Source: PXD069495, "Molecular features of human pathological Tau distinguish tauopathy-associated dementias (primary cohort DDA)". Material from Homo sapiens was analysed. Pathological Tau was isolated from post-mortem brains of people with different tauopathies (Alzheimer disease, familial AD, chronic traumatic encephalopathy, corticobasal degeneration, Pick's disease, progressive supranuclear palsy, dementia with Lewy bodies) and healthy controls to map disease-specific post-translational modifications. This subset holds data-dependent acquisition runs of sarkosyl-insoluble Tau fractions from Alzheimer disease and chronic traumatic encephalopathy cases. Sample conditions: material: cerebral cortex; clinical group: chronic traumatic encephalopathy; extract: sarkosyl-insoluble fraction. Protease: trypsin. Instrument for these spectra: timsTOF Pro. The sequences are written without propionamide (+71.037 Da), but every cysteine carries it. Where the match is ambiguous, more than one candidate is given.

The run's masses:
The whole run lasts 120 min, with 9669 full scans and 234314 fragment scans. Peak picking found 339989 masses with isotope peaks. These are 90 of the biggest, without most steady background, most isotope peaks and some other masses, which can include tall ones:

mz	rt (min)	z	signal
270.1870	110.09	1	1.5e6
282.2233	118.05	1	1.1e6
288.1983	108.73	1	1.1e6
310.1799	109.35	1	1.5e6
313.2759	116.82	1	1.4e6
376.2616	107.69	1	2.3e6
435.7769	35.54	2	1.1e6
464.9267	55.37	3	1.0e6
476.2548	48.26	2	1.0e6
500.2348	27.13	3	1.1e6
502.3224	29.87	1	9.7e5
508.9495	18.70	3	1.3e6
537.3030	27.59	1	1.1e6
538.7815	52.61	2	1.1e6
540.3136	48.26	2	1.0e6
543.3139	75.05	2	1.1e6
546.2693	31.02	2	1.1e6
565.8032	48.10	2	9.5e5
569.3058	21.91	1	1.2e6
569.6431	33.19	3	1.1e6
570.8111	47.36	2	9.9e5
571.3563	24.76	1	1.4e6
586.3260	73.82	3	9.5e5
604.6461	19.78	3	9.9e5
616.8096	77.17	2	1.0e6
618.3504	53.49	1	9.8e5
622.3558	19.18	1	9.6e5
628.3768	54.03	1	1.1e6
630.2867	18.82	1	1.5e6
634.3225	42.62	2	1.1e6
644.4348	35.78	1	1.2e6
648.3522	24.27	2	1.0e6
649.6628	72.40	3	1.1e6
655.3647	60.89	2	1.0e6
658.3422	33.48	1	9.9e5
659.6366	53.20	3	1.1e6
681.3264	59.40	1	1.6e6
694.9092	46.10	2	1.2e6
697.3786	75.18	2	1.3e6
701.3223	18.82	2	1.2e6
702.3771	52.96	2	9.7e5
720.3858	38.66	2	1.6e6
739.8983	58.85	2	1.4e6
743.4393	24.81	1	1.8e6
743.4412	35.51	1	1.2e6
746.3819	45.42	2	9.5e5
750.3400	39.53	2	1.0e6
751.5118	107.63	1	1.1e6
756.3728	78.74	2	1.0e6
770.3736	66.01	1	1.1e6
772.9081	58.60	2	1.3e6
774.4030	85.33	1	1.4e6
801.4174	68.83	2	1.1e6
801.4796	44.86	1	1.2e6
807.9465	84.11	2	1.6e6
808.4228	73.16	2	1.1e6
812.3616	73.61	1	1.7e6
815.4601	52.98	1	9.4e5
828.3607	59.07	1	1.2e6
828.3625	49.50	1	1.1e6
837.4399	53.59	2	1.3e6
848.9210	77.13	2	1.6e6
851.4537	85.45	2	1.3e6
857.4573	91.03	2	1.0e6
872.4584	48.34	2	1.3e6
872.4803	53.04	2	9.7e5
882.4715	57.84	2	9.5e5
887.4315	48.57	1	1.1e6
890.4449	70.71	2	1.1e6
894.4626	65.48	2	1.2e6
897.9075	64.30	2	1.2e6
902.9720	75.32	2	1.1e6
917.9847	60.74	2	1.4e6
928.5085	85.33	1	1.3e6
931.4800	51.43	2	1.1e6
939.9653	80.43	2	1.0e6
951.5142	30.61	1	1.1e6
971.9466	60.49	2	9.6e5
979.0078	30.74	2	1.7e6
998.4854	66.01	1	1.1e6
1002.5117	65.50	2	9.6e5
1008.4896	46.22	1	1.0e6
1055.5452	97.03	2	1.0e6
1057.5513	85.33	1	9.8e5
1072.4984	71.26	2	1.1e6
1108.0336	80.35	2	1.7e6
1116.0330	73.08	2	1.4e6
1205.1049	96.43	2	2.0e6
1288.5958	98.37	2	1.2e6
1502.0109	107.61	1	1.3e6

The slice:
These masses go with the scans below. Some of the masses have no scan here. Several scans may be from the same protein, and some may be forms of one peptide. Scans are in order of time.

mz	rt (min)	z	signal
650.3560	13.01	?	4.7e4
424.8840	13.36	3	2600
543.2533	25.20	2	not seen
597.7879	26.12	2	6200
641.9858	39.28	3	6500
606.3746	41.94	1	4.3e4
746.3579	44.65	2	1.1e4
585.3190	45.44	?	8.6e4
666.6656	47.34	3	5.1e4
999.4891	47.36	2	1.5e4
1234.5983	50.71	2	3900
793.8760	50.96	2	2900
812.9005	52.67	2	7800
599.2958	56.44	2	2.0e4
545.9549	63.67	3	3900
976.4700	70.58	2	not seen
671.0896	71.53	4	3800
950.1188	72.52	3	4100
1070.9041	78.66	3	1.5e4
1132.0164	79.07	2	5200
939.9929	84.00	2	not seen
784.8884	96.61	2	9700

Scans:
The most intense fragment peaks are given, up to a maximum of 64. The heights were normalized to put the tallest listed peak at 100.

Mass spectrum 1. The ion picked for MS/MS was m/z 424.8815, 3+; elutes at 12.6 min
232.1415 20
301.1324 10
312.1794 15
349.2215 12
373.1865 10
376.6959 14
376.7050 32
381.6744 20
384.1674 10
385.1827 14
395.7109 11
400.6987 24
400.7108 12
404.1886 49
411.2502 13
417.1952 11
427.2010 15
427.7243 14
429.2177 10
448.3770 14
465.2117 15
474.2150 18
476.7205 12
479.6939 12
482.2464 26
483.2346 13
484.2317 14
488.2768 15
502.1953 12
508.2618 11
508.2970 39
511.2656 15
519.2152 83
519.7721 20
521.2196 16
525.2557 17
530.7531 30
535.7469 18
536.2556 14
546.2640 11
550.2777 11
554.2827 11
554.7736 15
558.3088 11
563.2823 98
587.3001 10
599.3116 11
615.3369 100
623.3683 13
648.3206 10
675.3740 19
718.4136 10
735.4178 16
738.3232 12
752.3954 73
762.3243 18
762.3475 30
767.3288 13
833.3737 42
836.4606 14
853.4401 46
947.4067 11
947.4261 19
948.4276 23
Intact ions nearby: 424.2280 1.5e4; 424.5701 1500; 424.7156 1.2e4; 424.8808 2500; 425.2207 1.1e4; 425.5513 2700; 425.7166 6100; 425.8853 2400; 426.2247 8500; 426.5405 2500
Fragment annotation:
312.1794 y2+
376.7050 y6++
411.2502 y3+
482.2464 y8-H2O++
519.7721 y9++
554.2827 y10-H2O++
554.7736 y10-NH3++
558.3088 y4+
563.2823 y10++
615.3369 y5+
752.3954 y6+
853.4401 y7+
Match: FSGQTHGFVHR
Confidence: 99%
Source protein: Carboxymethylenebutenolidase homolog (CMBL, Q96DG6)

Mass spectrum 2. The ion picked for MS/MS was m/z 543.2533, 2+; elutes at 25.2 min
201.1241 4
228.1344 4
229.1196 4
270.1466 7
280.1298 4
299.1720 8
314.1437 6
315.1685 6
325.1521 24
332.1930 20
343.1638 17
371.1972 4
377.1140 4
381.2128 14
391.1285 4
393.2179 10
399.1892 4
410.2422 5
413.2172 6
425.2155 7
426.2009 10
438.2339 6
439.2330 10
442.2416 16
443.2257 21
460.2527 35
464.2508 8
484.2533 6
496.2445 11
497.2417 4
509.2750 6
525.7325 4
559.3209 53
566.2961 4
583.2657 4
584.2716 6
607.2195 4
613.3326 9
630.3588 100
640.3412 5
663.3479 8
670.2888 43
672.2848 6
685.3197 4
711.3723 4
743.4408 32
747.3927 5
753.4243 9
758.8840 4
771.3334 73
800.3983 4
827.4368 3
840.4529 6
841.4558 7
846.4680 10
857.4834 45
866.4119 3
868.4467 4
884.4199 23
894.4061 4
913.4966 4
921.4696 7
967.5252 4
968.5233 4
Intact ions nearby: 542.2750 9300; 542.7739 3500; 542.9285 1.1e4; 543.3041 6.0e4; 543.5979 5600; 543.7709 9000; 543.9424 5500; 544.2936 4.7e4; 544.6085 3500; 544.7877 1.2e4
Fragment annotation:
315.1685 b3+
377.1140 internal CDS
381.2128 y3+
391.1285 internal TCD
399.1892 b4-NH3+
496.2445 y4+
670.2888 y5+
771.3334 y6+
866.4119 y7-H2O+
884.4199 y7+
Match: SNITCDSFK
Confidence: 99%
Source protein: Phytanoyl-CoA hydroxylase-interacting protein-like (PHYHIPL, Q96FC7)

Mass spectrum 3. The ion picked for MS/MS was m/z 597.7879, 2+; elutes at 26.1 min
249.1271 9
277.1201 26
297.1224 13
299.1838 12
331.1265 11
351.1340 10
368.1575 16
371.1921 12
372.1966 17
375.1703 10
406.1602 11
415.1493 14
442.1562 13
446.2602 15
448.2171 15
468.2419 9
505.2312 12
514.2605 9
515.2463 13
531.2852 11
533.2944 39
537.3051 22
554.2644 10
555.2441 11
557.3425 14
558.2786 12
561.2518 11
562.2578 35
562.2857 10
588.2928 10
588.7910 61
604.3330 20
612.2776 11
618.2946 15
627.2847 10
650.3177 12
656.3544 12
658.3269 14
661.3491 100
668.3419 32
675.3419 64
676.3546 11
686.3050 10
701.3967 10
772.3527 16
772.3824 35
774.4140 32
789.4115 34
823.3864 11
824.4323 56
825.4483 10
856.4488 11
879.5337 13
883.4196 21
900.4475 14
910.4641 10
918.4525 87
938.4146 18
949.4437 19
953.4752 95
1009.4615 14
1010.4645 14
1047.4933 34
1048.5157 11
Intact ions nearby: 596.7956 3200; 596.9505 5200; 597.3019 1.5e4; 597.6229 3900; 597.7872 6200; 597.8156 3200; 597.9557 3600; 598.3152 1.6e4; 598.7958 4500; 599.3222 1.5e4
Fragment annotation:
249.1271 a2+
277.1201 b2+
331.1265 internal GASD
406.1602 b3+
446.2602 y4+
515.2463 y10-H2O++
533.2944 y5+
604.3330 y6+
661.3491 y7+
772.3824 y8-NH3+
789.4115 y8+
900.4475 y9-H2O+
918.4525 y9+
1047.4933 y10+
Match: FEEQGASDLAK
Confidence: 99%
Source protein: Elongation factor-like GTPase 1 (EFL1, Q7Z2Z2)

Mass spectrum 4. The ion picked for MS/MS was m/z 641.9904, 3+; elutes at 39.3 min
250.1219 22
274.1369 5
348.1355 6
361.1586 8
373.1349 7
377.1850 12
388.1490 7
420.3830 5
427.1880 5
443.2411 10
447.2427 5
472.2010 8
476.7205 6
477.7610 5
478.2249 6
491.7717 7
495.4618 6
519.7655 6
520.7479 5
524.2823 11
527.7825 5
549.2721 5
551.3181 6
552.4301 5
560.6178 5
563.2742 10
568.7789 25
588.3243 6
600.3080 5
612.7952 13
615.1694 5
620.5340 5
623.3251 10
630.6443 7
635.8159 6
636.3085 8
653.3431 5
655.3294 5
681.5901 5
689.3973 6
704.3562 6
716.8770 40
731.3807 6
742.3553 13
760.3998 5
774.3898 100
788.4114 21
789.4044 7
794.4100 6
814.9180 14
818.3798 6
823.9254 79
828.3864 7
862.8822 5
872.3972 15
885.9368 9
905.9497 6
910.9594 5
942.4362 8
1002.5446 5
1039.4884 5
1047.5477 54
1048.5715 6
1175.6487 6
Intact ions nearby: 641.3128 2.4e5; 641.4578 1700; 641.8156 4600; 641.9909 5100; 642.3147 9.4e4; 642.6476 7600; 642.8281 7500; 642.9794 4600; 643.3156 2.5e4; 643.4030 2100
Fragment annotation:
250.1219 a2+
373.1349 internal DGAE
377.1850 b3+
447.2427 y7++
524.2823 y9++
551.3181 y4+
588.3243 y10++
636.3085 prec-NH3+++
716.8770 y13++
742.3553 b14-H2O++
774.3898 y14++
794.4100 y6+
814.9180 y15-H2O++
823.9254 y15++
1047.5477 y9+
1175.6487 y10+
Match: NYVDGAEKPGVNEQLYK
Confidence: 99%
Source protein: Dedicator of cytokinesis protein 1 (DOCK1, Q14185)

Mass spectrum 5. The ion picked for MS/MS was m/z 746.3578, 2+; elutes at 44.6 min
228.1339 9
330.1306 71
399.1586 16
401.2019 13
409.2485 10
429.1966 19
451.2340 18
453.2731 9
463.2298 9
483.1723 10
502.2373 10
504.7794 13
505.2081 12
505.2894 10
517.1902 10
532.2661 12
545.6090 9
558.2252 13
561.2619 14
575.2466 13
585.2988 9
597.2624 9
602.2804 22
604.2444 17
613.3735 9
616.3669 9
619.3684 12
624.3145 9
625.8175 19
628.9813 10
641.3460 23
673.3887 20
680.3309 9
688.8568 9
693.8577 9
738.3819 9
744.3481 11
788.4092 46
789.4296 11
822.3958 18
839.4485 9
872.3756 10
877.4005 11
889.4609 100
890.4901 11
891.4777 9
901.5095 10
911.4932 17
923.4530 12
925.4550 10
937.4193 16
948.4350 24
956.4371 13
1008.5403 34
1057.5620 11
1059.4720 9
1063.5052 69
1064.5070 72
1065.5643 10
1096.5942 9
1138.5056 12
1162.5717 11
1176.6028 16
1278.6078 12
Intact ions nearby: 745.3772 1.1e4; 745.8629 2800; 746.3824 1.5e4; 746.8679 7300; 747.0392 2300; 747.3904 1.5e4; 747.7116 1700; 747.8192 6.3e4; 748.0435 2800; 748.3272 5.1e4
Fragment annotation:
330.1306 b3+
401.2019 a4+
429.1966 b4+
1063.5052 y9+
1064.5070 y9+ 13C
1162.5717 y10+
Match: EEAVALLSNDECK
Confidence: 60%
Close rivals: other (40%)
Source protein: PDZ domain-containing RING finger protein 4 (PDZRN4, Q6ZMN7), if the peptide is right

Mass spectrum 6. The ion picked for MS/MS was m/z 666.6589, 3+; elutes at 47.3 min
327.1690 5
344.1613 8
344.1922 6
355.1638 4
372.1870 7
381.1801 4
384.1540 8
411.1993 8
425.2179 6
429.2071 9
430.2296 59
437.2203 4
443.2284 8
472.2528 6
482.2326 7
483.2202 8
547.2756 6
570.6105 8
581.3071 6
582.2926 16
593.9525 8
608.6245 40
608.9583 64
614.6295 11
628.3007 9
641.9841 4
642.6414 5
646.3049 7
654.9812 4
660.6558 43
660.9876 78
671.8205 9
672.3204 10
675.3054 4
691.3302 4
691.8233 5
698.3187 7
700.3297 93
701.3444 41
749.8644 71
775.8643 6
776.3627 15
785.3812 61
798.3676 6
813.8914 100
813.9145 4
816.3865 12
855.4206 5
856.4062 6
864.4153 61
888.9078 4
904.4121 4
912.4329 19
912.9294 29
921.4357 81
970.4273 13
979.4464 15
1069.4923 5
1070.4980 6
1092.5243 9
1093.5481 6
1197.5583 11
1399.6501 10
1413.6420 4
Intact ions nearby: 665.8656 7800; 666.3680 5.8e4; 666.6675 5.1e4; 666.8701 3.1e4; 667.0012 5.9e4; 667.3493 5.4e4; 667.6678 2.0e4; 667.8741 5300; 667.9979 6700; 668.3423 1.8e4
Fragment annotation:
344.1922 a4+
355.1638 b4-NH3+
372.1870 b4+
411.1993 b5-H2O+
429.2071 b5+
430.2296 y4+
482.2326 b6-H2O+
483.2202 b6-NH3+
581.3071 b7-H2O+
582.2926 b7-NH3+
614.6295 y17+++
628.3007 y10++
660.6558 prec-H2O+++
660.9876 prec-NH3+++
671.8205 y11++
672.3204 y11++ 13C
691.3302 y12-H2O++
691.8233 y12-NH3++
700.3297 y12++
749.8644 y13++
775.8643 b15-H2O++
776.3627 b15-NH3++
785.3812 y14++
798.3676 y7-H2O+
813.8914 y15++
816.3865 y7+
864.4153 y16++
888.9078 b17-H2O++
912.4329 y17-H2O++
912.9294 y17-NH3++
921.4357 y17++
979.4464 y8+
1092.5243 y9+
1399.6501 y12+
Match: GVNTGAVGSYIYDRDPEGK
Confidence: 99%
Source protein: Cysteine-rich protein 2 (CRIP2, P52943)

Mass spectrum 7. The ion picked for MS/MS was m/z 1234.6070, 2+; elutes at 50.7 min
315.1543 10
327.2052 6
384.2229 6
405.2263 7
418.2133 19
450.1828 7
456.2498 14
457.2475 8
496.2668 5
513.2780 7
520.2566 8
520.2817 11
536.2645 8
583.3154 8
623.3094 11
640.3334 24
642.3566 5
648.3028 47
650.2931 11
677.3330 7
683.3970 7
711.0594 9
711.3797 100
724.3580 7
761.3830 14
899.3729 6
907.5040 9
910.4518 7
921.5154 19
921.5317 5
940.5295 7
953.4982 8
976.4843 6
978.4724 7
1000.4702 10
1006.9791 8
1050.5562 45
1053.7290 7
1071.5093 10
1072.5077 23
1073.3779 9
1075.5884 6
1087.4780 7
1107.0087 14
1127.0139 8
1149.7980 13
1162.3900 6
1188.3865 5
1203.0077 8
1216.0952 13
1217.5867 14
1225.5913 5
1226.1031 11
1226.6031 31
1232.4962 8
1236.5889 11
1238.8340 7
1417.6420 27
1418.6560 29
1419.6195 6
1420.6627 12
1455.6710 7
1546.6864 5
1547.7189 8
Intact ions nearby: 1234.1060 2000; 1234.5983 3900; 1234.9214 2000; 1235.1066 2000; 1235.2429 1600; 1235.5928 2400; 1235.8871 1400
Fragment annotation:
327.2052 b4+
418.2133 y3+
623.3094 b7-NH3+
640.3334 b7+
648.3028 y5+
711.3797 b8+
761.3830 y6+
921.5154 b10+
976.4843 y9+
978.4724 y18++
1006.9791 y19++
1050.5562 b11+
1225.5913 prec-NH3++
1226.1031 prec-NH3++ 13C
1417.6420 y13+
1418.6560 y13+ 13C
1546.6864 y14+
Match: LAAAQGQAPLEPTQDGSAIETCPK isolated at M+1
Confidence: 45%
Close rivals: LAAAQGQAPLEPTQ(+0.98)DGSAIETCPK (40%); other (15%)
Source protein: Elongation factor-like GTPase 1 (EFL1, Q7Z2Z2)

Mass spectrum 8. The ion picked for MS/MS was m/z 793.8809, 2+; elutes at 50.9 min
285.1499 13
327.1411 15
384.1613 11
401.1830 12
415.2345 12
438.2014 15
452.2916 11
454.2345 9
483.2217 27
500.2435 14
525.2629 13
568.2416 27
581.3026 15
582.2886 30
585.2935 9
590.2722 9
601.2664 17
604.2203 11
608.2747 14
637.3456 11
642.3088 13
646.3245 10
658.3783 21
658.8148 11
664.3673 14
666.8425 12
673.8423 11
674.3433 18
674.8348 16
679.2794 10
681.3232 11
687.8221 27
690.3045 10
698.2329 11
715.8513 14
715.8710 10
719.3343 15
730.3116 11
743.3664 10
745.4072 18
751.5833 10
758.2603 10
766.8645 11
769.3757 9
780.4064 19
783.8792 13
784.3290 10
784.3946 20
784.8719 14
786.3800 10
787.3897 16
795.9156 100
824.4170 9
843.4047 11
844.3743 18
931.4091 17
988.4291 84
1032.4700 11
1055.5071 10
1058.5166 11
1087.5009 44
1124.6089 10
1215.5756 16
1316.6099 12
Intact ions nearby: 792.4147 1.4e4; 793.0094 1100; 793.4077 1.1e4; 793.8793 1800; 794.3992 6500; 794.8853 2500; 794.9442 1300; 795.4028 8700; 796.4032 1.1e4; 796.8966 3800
Compared with scan 6, this peptide measures about 411.21 Da lighter. Shifted by that mass, divided by the ion's charge: that scan's y8+ to 568.2416 (y4+ here), y9+ to 681.3232 (y5+ here), y12+ to 988.4291 (y8+ here), y15++ to 608.2747 (y11++ here), y16++ to 658.8148 (y12++ here).
Fragment annotation:
483.2217 b6-NH3+
500.2435 b6+
568.2416 y4+
581.3026 b7-H2O+
582.2886 b7-NH3+
608.2747 y11++
658.8148 y12++
681.3232 y5+
743.3664 b9+
784.8719 prec-H2O++
844.3743 y6+
931.4091 y7+
988.4291 y8+
1087.5009 y9+
1215.5756 y11+
1316.6099 y12+
Match: GVNTGAVGSYIYDRD
Confidence: 99%
Source protein: Cysteine-rich protein 2 (CRIP2, P52943)

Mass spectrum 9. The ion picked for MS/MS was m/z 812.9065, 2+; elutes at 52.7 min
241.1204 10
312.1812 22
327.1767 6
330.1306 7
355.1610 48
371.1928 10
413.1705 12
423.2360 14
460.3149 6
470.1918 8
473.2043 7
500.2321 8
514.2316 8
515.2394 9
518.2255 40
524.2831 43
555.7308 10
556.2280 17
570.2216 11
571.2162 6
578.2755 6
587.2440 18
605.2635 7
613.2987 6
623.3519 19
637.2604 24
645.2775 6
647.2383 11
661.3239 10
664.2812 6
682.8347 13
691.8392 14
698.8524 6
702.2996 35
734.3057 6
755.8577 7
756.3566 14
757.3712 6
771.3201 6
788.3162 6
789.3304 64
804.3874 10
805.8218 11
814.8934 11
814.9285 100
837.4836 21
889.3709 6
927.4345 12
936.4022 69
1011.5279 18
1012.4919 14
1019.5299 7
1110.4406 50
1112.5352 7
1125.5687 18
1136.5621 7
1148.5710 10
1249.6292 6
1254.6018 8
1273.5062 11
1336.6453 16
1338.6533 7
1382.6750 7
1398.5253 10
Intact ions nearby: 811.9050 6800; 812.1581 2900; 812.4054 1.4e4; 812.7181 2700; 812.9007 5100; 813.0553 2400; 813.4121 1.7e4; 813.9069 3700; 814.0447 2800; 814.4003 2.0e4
Fragment annotation:
371.1928 b3+
423.2360 y3+
500.2321 b4+
524.2831 y4+
623.3519 y5+
682.8347 y11-H2O++
691.8392 y11++
756.3566 y12++
788.3162 b6+
804.3874 prec-NH3++
837.4836 y7+
889.3709 b7+
1011.5279 y8+
1125.5687 y9+
1254.6018 y10+
1382.6750 y11+
Match: LEQENCTLVTTFR
Confidence: 99%
Source protein: WD repeat and FYVE domain-containing protein 2 (WDFY2, Q96P53)
Probable co-eluting peptide: LCSTEEETAELLSK [z=2] - y4+ 460.3149, b5+ 605.2635, b6+ 734.3057, y9+ 1019.5299, y10+ 1148.5710, y12+ 1336.6453

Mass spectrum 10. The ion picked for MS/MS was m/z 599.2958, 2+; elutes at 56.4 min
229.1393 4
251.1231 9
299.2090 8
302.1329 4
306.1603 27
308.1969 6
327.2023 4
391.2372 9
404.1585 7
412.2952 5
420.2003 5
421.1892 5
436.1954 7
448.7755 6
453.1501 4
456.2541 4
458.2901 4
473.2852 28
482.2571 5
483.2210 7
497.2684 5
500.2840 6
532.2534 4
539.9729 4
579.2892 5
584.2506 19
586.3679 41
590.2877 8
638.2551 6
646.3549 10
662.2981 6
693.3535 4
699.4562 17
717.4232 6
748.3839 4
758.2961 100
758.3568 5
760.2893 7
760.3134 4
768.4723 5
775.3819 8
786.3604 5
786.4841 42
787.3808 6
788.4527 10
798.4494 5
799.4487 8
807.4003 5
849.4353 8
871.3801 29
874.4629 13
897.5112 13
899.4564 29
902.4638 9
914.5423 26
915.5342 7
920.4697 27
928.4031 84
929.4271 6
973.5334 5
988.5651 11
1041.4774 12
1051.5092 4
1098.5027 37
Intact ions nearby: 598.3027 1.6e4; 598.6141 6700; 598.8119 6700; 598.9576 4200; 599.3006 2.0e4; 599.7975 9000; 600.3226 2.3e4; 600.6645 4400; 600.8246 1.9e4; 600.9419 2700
Fragment annotation:
299.2090 a4+
306.1603 y2+
327.2023 b4+
404.1585 y3-NH3+
421.1892 y3+
436.1954 y6++
584.2506 y4+
590.2877 prec-H2O++
758.2961 y5+
871.3801 y6+
928.4031 y7+
1041.4774 y8+
1098.5027 y9+
Match: VGLGICYDMR
Confidence: 99%
Source protein: Omega-amidase NIT2 (NIT2, Q9NQR4)

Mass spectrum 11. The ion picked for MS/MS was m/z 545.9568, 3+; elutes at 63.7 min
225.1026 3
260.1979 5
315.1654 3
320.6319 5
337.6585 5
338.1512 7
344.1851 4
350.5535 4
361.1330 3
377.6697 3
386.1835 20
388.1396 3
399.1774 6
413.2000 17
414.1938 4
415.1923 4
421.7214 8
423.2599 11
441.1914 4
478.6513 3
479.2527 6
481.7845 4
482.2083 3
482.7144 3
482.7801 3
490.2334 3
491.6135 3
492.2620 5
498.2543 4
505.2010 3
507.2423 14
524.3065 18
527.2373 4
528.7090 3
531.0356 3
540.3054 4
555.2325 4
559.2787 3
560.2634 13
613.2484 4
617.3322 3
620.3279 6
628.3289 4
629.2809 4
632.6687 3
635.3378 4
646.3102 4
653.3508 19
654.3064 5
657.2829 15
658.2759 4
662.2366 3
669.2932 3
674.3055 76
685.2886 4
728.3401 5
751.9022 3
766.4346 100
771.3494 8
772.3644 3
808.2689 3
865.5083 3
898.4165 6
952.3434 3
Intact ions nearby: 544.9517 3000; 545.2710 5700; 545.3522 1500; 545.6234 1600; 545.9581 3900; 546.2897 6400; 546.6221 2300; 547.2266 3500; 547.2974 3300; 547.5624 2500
Fragment annotation:
260.1979 y2+
337.6585 b5++
344.1851 internal LET
377.6697 b6-NH3++
386.1835 b6++
399.1774 internal HFN
413.2000 b3+
423.2599 y3+
481.7845 y8++
492.2620 b8++
524.3065 y4+
527.2373 internal QHFN
540.3054 internal PVLET
560.2634 b4+
635.3378 y5-H2O+
646.3102 a5+
653.3508 y5+
657.2829 b5-NH3+
674.3055 b5+
766.4346 y6+
771.3494 b6+
865.5083 y7+
Match: FQHFNPVLETYIK
Confidence: 99%
Source protein: Dedicator of cytokinesis protein 1 (DOCK1, Q14185)

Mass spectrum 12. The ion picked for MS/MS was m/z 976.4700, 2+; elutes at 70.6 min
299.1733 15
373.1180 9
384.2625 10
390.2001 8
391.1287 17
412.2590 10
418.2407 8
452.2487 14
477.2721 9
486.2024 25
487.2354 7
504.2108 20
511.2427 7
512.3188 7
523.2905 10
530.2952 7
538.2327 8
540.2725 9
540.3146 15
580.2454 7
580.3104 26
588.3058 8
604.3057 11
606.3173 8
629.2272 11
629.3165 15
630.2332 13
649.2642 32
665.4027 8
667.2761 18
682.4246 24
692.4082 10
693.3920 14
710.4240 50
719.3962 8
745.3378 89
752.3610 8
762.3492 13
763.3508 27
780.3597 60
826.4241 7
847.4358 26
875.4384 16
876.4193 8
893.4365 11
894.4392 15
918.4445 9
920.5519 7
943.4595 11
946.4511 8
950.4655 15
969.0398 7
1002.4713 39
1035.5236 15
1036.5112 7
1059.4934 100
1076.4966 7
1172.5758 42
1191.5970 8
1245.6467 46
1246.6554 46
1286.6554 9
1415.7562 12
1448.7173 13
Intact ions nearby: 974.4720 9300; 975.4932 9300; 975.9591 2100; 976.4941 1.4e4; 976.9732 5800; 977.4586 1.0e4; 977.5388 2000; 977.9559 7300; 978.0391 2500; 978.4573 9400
Fragment annotation:
373.1180 b3-H2O+
390.2001 y4+
391.1287 b3+
477.2721 internal SIYL
486.2024 b4-H2O+
504.2108 b4+
538.2327 internal CSIY
649.2642 b5-H2O+
667.2761 b5+
745.3378 y7+
752.3610 a6+
762.3492 b6-H2O+
780.3597 b6+
875.4384 b7-H2O+
893.4365 b7+
950.4655 b8+
1002.4713 y10+
1059.4934 y11+
1076.4966 b10-H2O+
1172.5758 y12+
1286.6554 b12-H2O+
1448.7173 y14+
Match: ECSIYLIGGSIPEEDAGK
Confidence: 90%
Source protein: Omega-amidase NIT2 (NIT2, Q9NQR4)

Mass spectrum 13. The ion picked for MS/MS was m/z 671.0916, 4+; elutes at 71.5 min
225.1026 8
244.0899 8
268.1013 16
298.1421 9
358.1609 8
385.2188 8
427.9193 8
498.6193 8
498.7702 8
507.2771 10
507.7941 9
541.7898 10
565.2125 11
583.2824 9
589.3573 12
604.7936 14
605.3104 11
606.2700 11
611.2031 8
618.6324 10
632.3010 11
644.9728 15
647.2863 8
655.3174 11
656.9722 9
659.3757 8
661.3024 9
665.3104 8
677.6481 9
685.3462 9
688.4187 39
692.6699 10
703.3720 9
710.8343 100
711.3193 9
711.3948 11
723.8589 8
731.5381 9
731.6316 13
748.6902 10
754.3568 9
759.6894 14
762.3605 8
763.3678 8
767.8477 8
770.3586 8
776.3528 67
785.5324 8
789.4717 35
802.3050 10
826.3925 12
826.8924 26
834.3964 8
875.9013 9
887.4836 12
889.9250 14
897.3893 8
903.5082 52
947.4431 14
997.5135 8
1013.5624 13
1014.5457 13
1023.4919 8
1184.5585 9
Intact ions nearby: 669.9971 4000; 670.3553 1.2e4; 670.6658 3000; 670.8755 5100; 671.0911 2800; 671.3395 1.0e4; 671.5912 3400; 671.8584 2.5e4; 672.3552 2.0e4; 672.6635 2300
Fragment annotation:
507.2771 y9-H2O++
589.3573 y5+
604.7936 b10++
665.3104 b17+++
688.4187 y6+
710.8343 b12++
754.3568 y19+++
767.8477 b13-NH3++
770.3586 b20+++
776.3528 b13++
789.4717 y7+
889.9250 b15++
903.5082 y8+
1013.5624 y9-H2O+
1014.5457 y9-NH3+
Match: VHAIQCDVRDPDMVQNTVSELIK
Confidence: 90%
Source protein: 2,4-dienoyl-CoA reductase [(3E)-enoyl-CoA-producing], mitochondrial (DECR1, Q16698)

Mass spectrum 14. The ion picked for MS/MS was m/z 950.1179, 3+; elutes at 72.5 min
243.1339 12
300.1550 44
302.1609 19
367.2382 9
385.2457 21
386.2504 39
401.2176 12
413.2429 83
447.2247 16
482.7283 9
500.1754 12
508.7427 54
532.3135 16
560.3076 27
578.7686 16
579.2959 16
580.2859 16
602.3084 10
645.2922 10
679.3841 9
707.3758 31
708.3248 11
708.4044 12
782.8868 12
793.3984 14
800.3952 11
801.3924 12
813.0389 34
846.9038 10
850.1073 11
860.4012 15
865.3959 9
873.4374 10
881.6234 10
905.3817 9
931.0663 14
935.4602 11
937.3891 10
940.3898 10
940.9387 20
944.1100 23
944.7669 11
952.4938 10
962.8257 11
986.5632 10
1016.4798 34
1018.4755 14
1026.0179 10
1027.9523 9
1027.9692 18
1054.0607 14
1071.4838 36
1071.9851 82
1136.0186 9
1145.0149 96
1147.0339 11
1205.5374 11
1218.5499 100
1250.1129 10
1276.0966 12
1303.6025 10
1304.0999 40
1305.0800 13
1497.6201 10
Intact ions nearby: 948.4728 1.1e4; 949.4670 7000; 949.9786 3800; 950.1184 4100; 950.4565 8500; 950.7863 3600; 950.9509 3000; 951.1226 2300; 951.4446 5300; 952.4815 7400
Fragment annotation:
243.1339 b2+
300.1550 b3+
385.2457 a4+
401.2176 internal NTGK
413.2429 b4+
447.2247 internal EGIF
508.7427 y9++
532.3135 a5+
560.3076 b5+
679.3841 a6+
707.3758 b6+
846.9038 y15++
940.9387 y17++
944.1100 prec-H2O+++
1016.4798 y9+
1027.9692 y18++
1071.4838 y19++
1071.9851 y19++ 13C
1136.0186 y20-H2O++
1145.0149 y20++
1218.5499 y21++
1303.6025 y23++
Match: LEGIFFSCSTEFNTGKPPQDSPYGR
Confidence: 90%
Source protein: Phytanoyl-CoA hydroxylase-interacting protein-like (PHYHIPL, Q96FC7)

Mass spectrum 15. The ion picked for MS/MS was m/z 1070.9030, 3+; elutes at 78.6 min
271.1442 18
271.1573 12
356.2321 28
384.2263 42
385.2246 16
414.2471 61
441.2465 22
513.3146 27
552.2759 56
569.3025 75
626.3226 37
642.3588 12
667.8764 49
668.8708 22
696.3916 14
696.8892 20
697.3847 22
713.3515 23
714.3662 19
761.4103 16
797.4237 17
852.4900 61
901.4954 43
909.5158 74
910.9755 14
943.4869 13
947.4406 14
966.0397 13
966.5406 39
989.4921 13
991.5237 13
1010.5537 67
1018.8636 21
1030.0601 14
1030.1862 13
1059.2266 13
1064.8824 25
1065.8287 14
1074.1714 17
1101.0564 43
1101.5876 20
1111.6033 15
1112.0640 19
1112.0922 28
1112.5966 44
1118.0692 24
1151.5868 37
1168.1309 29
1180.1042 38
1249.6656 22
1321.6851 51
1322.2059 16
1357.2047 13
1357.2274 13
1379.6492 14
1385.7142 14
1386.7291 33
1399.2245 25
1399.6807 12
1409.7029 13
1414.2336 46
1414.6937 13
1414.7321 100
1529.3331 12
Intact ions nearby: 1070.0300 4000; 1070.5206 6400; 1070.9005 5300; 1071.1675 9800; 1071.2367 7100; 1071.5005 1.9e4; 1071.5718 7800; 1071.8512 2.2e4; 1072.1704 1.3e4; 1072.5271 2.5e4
Fragment annotation:
271.1442 b3+
384.2263 b4+
414.2471 y4+
441.2465 b5+
513.3146 y5+
552.2759 b7-NH3+
569.3025 b7+
626.3226 b8+
642.3588 y6+
667.8764 y13++
696.3916 y14++
696.8892 y14++ 13C
697.3847 y14++ 13C2
713.3515 b9+
852.4900 y8+
901.4954 y18++
909.5158 y9+
989.4921 b11+
1010.5537 y10+
1018.8636 y30+++
1030.0601 y20++
1064.8824 prec-H2O+++
1101.0564 b22++
1111.6033 y21++
1151.5868 b23++
1168.1309 y22++
1180.1042 b24++
1249.6656 y23++
1321.6851 y25++
1357.2047 y26++
1385.7142 y27++
1399.2245 b28++
1409.7029 b14+
1414.2336 y28++
1414.7321 y28++ 13C
Match: GVNIGGAGSYIYEKPLAEGPQVTGPIEVPAAR
Confidence: 99%
Source protein: Cysteine-rich protein 2 (CRIP2, P52943)

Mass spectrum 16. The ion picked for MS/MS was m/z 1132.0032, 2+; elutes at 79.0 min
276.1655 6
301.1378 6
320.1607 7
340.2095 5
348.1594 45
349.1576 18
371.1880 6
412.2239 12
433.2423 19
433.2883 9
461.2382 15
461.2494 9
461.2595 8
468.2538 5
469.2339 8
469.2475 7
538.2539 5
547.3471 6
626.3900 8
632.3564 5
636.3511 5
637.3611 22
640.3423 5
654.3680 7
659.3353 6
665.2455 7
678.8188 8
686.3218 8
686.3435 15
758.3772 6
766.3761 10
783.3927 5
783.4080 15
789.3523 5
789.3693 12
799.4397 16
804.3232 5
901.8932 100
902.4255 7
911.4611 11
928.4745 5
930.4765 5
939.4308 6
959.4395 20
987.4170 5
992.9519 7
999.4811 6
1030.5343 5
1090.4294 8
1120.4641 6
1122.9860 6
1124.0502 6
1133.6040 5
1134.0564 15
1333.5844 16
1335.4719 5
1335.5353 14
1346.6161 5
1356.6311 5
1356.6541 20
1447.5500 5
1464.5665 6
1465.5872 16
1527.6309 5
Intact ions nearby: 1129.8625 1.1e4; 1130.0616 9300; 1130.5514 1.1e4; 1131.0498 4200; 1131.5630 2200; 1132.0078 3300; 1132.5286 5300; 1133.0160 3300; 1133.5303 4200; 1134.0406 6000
Fragment annotation:
276.1655 y2+
320.1607 a3+
348.1594 b3+
433.2423 a4+
461.2382 b4+
538.2539 y4+
686.3435 b6+
799.4397 b7+
901.8932 y15++
911.4611 b8-NH3+
928.4745 b8+
987.4170 y8-NH3+
1122.9860 prec-H2O++
1335.5353 y11+
1447.5500 y12-NH3+
1464.5665 y12+
Match: AEFIPQLESEDDTSYFDTR
Confidence: 90%
Source protein: Microtubule-associated serine/threonine-protein kinase 2 (MAST2, Q6P0Q8) (or a close relative)

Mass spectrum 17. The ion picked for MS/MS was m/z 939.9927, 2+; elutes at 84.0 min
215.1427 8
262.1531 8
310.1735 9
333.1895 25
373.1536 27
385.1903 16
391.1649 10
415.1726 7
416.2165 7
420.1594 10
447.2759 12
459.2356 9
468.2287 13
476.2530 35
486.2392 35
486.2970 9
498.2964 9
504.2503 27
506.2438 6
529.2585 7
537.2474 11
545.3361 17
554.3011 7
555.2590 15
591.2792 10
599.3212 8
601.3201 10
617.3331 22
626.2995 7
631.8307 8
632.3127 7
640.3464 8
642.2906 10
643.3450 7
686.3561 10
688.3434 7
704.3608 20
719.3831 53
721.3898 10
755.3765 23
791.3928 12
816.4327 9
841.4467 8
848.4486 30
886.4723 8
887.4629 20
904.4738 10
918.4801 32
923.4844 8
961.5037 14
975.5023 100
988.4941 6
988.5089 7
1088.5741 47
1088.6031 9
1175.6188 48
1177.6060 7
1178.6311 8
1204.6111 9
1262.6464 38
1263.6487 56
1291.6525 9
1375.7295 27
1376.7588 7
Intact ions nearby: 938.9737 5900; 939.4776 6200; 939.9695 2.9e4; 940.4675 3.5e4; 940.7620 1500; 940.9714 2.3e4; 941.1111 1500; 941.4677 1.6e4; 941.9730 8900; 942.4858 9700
Fragment annotation:
262.1531 y2+
333.1895 y3+
373.1536 b4-H2O+
391.1649 b4+
476.2530 a5+
486.2392 b5-H2O+
504.2503 b5+
545.3361 y5+
599.3212 b6-H2O+
617.3331 b6+
631.8307 y12++
686.3561 b7-H2O+
704.3608 b7+
719.3831 y6+
791.3928 b8+
886.4723 b9-H2O+
904.4738 b9+
918.4801 y8+
961.5037 b10+
975.5023 y9+
1088.5741 y10+
1175.6188 y11+
1262.6464 y12+
1263.6487 y12+ 13C
1375.7295 y13+
Match: GMTTLLSSLGAQCVIASR
Confidence: 99%
Source protein: 2,4-dienoyl-CoA reductase [(3E)-enoyl-CoA-producing], mitochondrial (DECR1, Q16698)

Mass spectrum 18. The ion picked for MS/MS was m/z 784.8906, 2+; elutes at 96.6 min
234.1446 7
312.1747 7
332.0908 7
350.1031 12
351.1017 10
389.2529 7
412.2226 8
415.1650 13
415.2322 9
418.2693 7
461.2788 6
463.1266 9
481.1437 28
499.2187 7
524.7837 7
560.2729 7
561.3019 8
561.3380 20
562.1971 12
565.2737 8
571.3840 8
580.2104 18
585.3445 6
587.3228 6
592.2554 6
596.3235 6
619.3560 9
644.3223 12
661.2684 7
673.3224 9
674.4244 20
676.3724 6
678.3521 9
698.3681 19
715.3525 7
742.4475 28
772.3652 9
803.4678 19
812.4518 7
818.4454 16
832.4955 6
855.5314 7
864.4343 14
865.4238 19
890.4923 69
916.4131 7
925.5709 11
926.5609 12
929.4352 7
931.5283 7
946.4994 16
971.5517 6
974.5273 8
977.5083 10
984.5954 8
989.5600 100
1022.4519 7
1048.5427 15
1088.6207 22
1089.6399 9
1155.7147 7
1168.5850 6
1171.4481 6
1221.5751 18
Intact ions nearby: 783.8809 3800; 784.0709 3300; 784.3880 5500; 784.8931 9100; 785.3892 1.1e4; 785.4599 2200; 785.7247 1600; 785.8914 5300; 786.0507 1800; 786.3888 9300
Fragment annotation:
234.1446 y2+
418.2693 y4+
592.2554 b5+
678.3521 y6+
864.4343 y7+
977.5083 y8+
1221.5751 y10+
Match: AYIDELWEMALSK
Confidence: 90%
Source protein: Exocyst complex component 6B (EXOC6B, Q9Y2D4)

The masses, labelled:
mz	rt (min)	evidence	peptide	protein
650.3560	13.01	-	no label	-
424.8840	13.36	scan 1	FSGQTHGFVHR	CMBL
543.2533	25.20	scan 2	SNITCDSFK	PHYHIPL
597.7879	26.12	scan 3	FEEQGASDLAK	EFL1
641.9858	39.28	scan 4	NYVDGAEKPGVNEQLYK	DOCK1
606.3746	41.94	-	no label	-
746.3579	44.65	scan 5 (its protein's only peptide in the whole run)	EEAVALLSNDECK (uncertain)	PDZRN4, if the peptide is right (rests on one peptide)
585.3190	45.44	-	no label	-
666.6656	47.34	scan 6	GVNTGAVGSYIYDRDPEGK	CRIP2
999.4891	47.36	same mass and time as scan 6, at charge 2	GVNTGAVGSYIYDRDPEGK	CRIP2
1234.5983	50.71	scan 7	LAAAQGQAPLEPTQDGSAIETCPK isolated at M+1 (uncertain)	EFL1
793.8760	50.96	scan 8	GVNTGAVGSYIYDRD	CRIP2
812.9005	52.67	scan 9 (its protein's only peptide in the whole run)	LEQENCTLVTTFR	WDFY2 (rests on one peptide)
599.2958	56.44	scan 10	VGLGICYDMR	NIT2
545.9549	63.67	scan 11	FQHFNPVLETYIK	DOCK1
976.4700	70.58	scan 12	ECSIYLIGGSIPEEDAGK	NIT2
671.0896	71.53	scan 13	VHAIQCDVRDPDMVQNTVSELIK	DECR1
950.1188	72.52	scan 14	LEGIFFSCSTEFNTGKPPQDSPYGR	PHYHIPL
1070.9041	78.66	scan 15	GVNIGGAGSYIYEKPLAEGPQVTGPIEVPAAR	CRIP2
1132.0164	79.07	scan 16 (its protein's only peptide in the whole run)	AEFIPQLESEDDTSYFDTR	MAST2 (or a close relative) (rests on one peptide)
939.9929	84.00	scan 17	GMTTLLSSLGAQCVIASR	DECR1
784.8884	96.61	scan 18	AYIDELWEMALSK	EXOC6B

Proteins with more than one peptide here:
- Scans 2 and 14: 2 peptides of Phytanoyl-CoA hydroxylase-interacting protein-like (PHYHIPL, Q96FC7). These scans cover residues 59-67 and 225-249 of its 376 residues.
- Scans 3 and 7: 2 peptides of Elongation factor-like GTPase 1 (EFL1, Q7Z2Z2). These scans cover residues 453-476 and 902-912 of its 1120 residues.
- Scans 4 and 11: 2 peptides of Dedicator of cytokinesis protein 1 (DOCK1, Q14185). These scans cover residues 691-703 and 721-737 of its 1865 residues.
- Scans 6, 8 and 15: 3 peptides of Cysteine-rich protein 2 (CRIP2, P52943). These scans cover residues 66-97 and 187-205 of its 208 residues.
- Scans 10 and 12: 2 peptides of Omega-amidase NIT2 (NIT2, Q9NQR4). These scans cover residues 75-92 and 148-157 of its 276 residues.
- Scans 13 and 17: 2 peptides of 2,4-dienoyl-CoA reductase [(3E)-enoyl-CoA-producing], mitochondrial (DECR1, Q16698). These scans cover residues 74-91 and 111-133 of its 335 residues.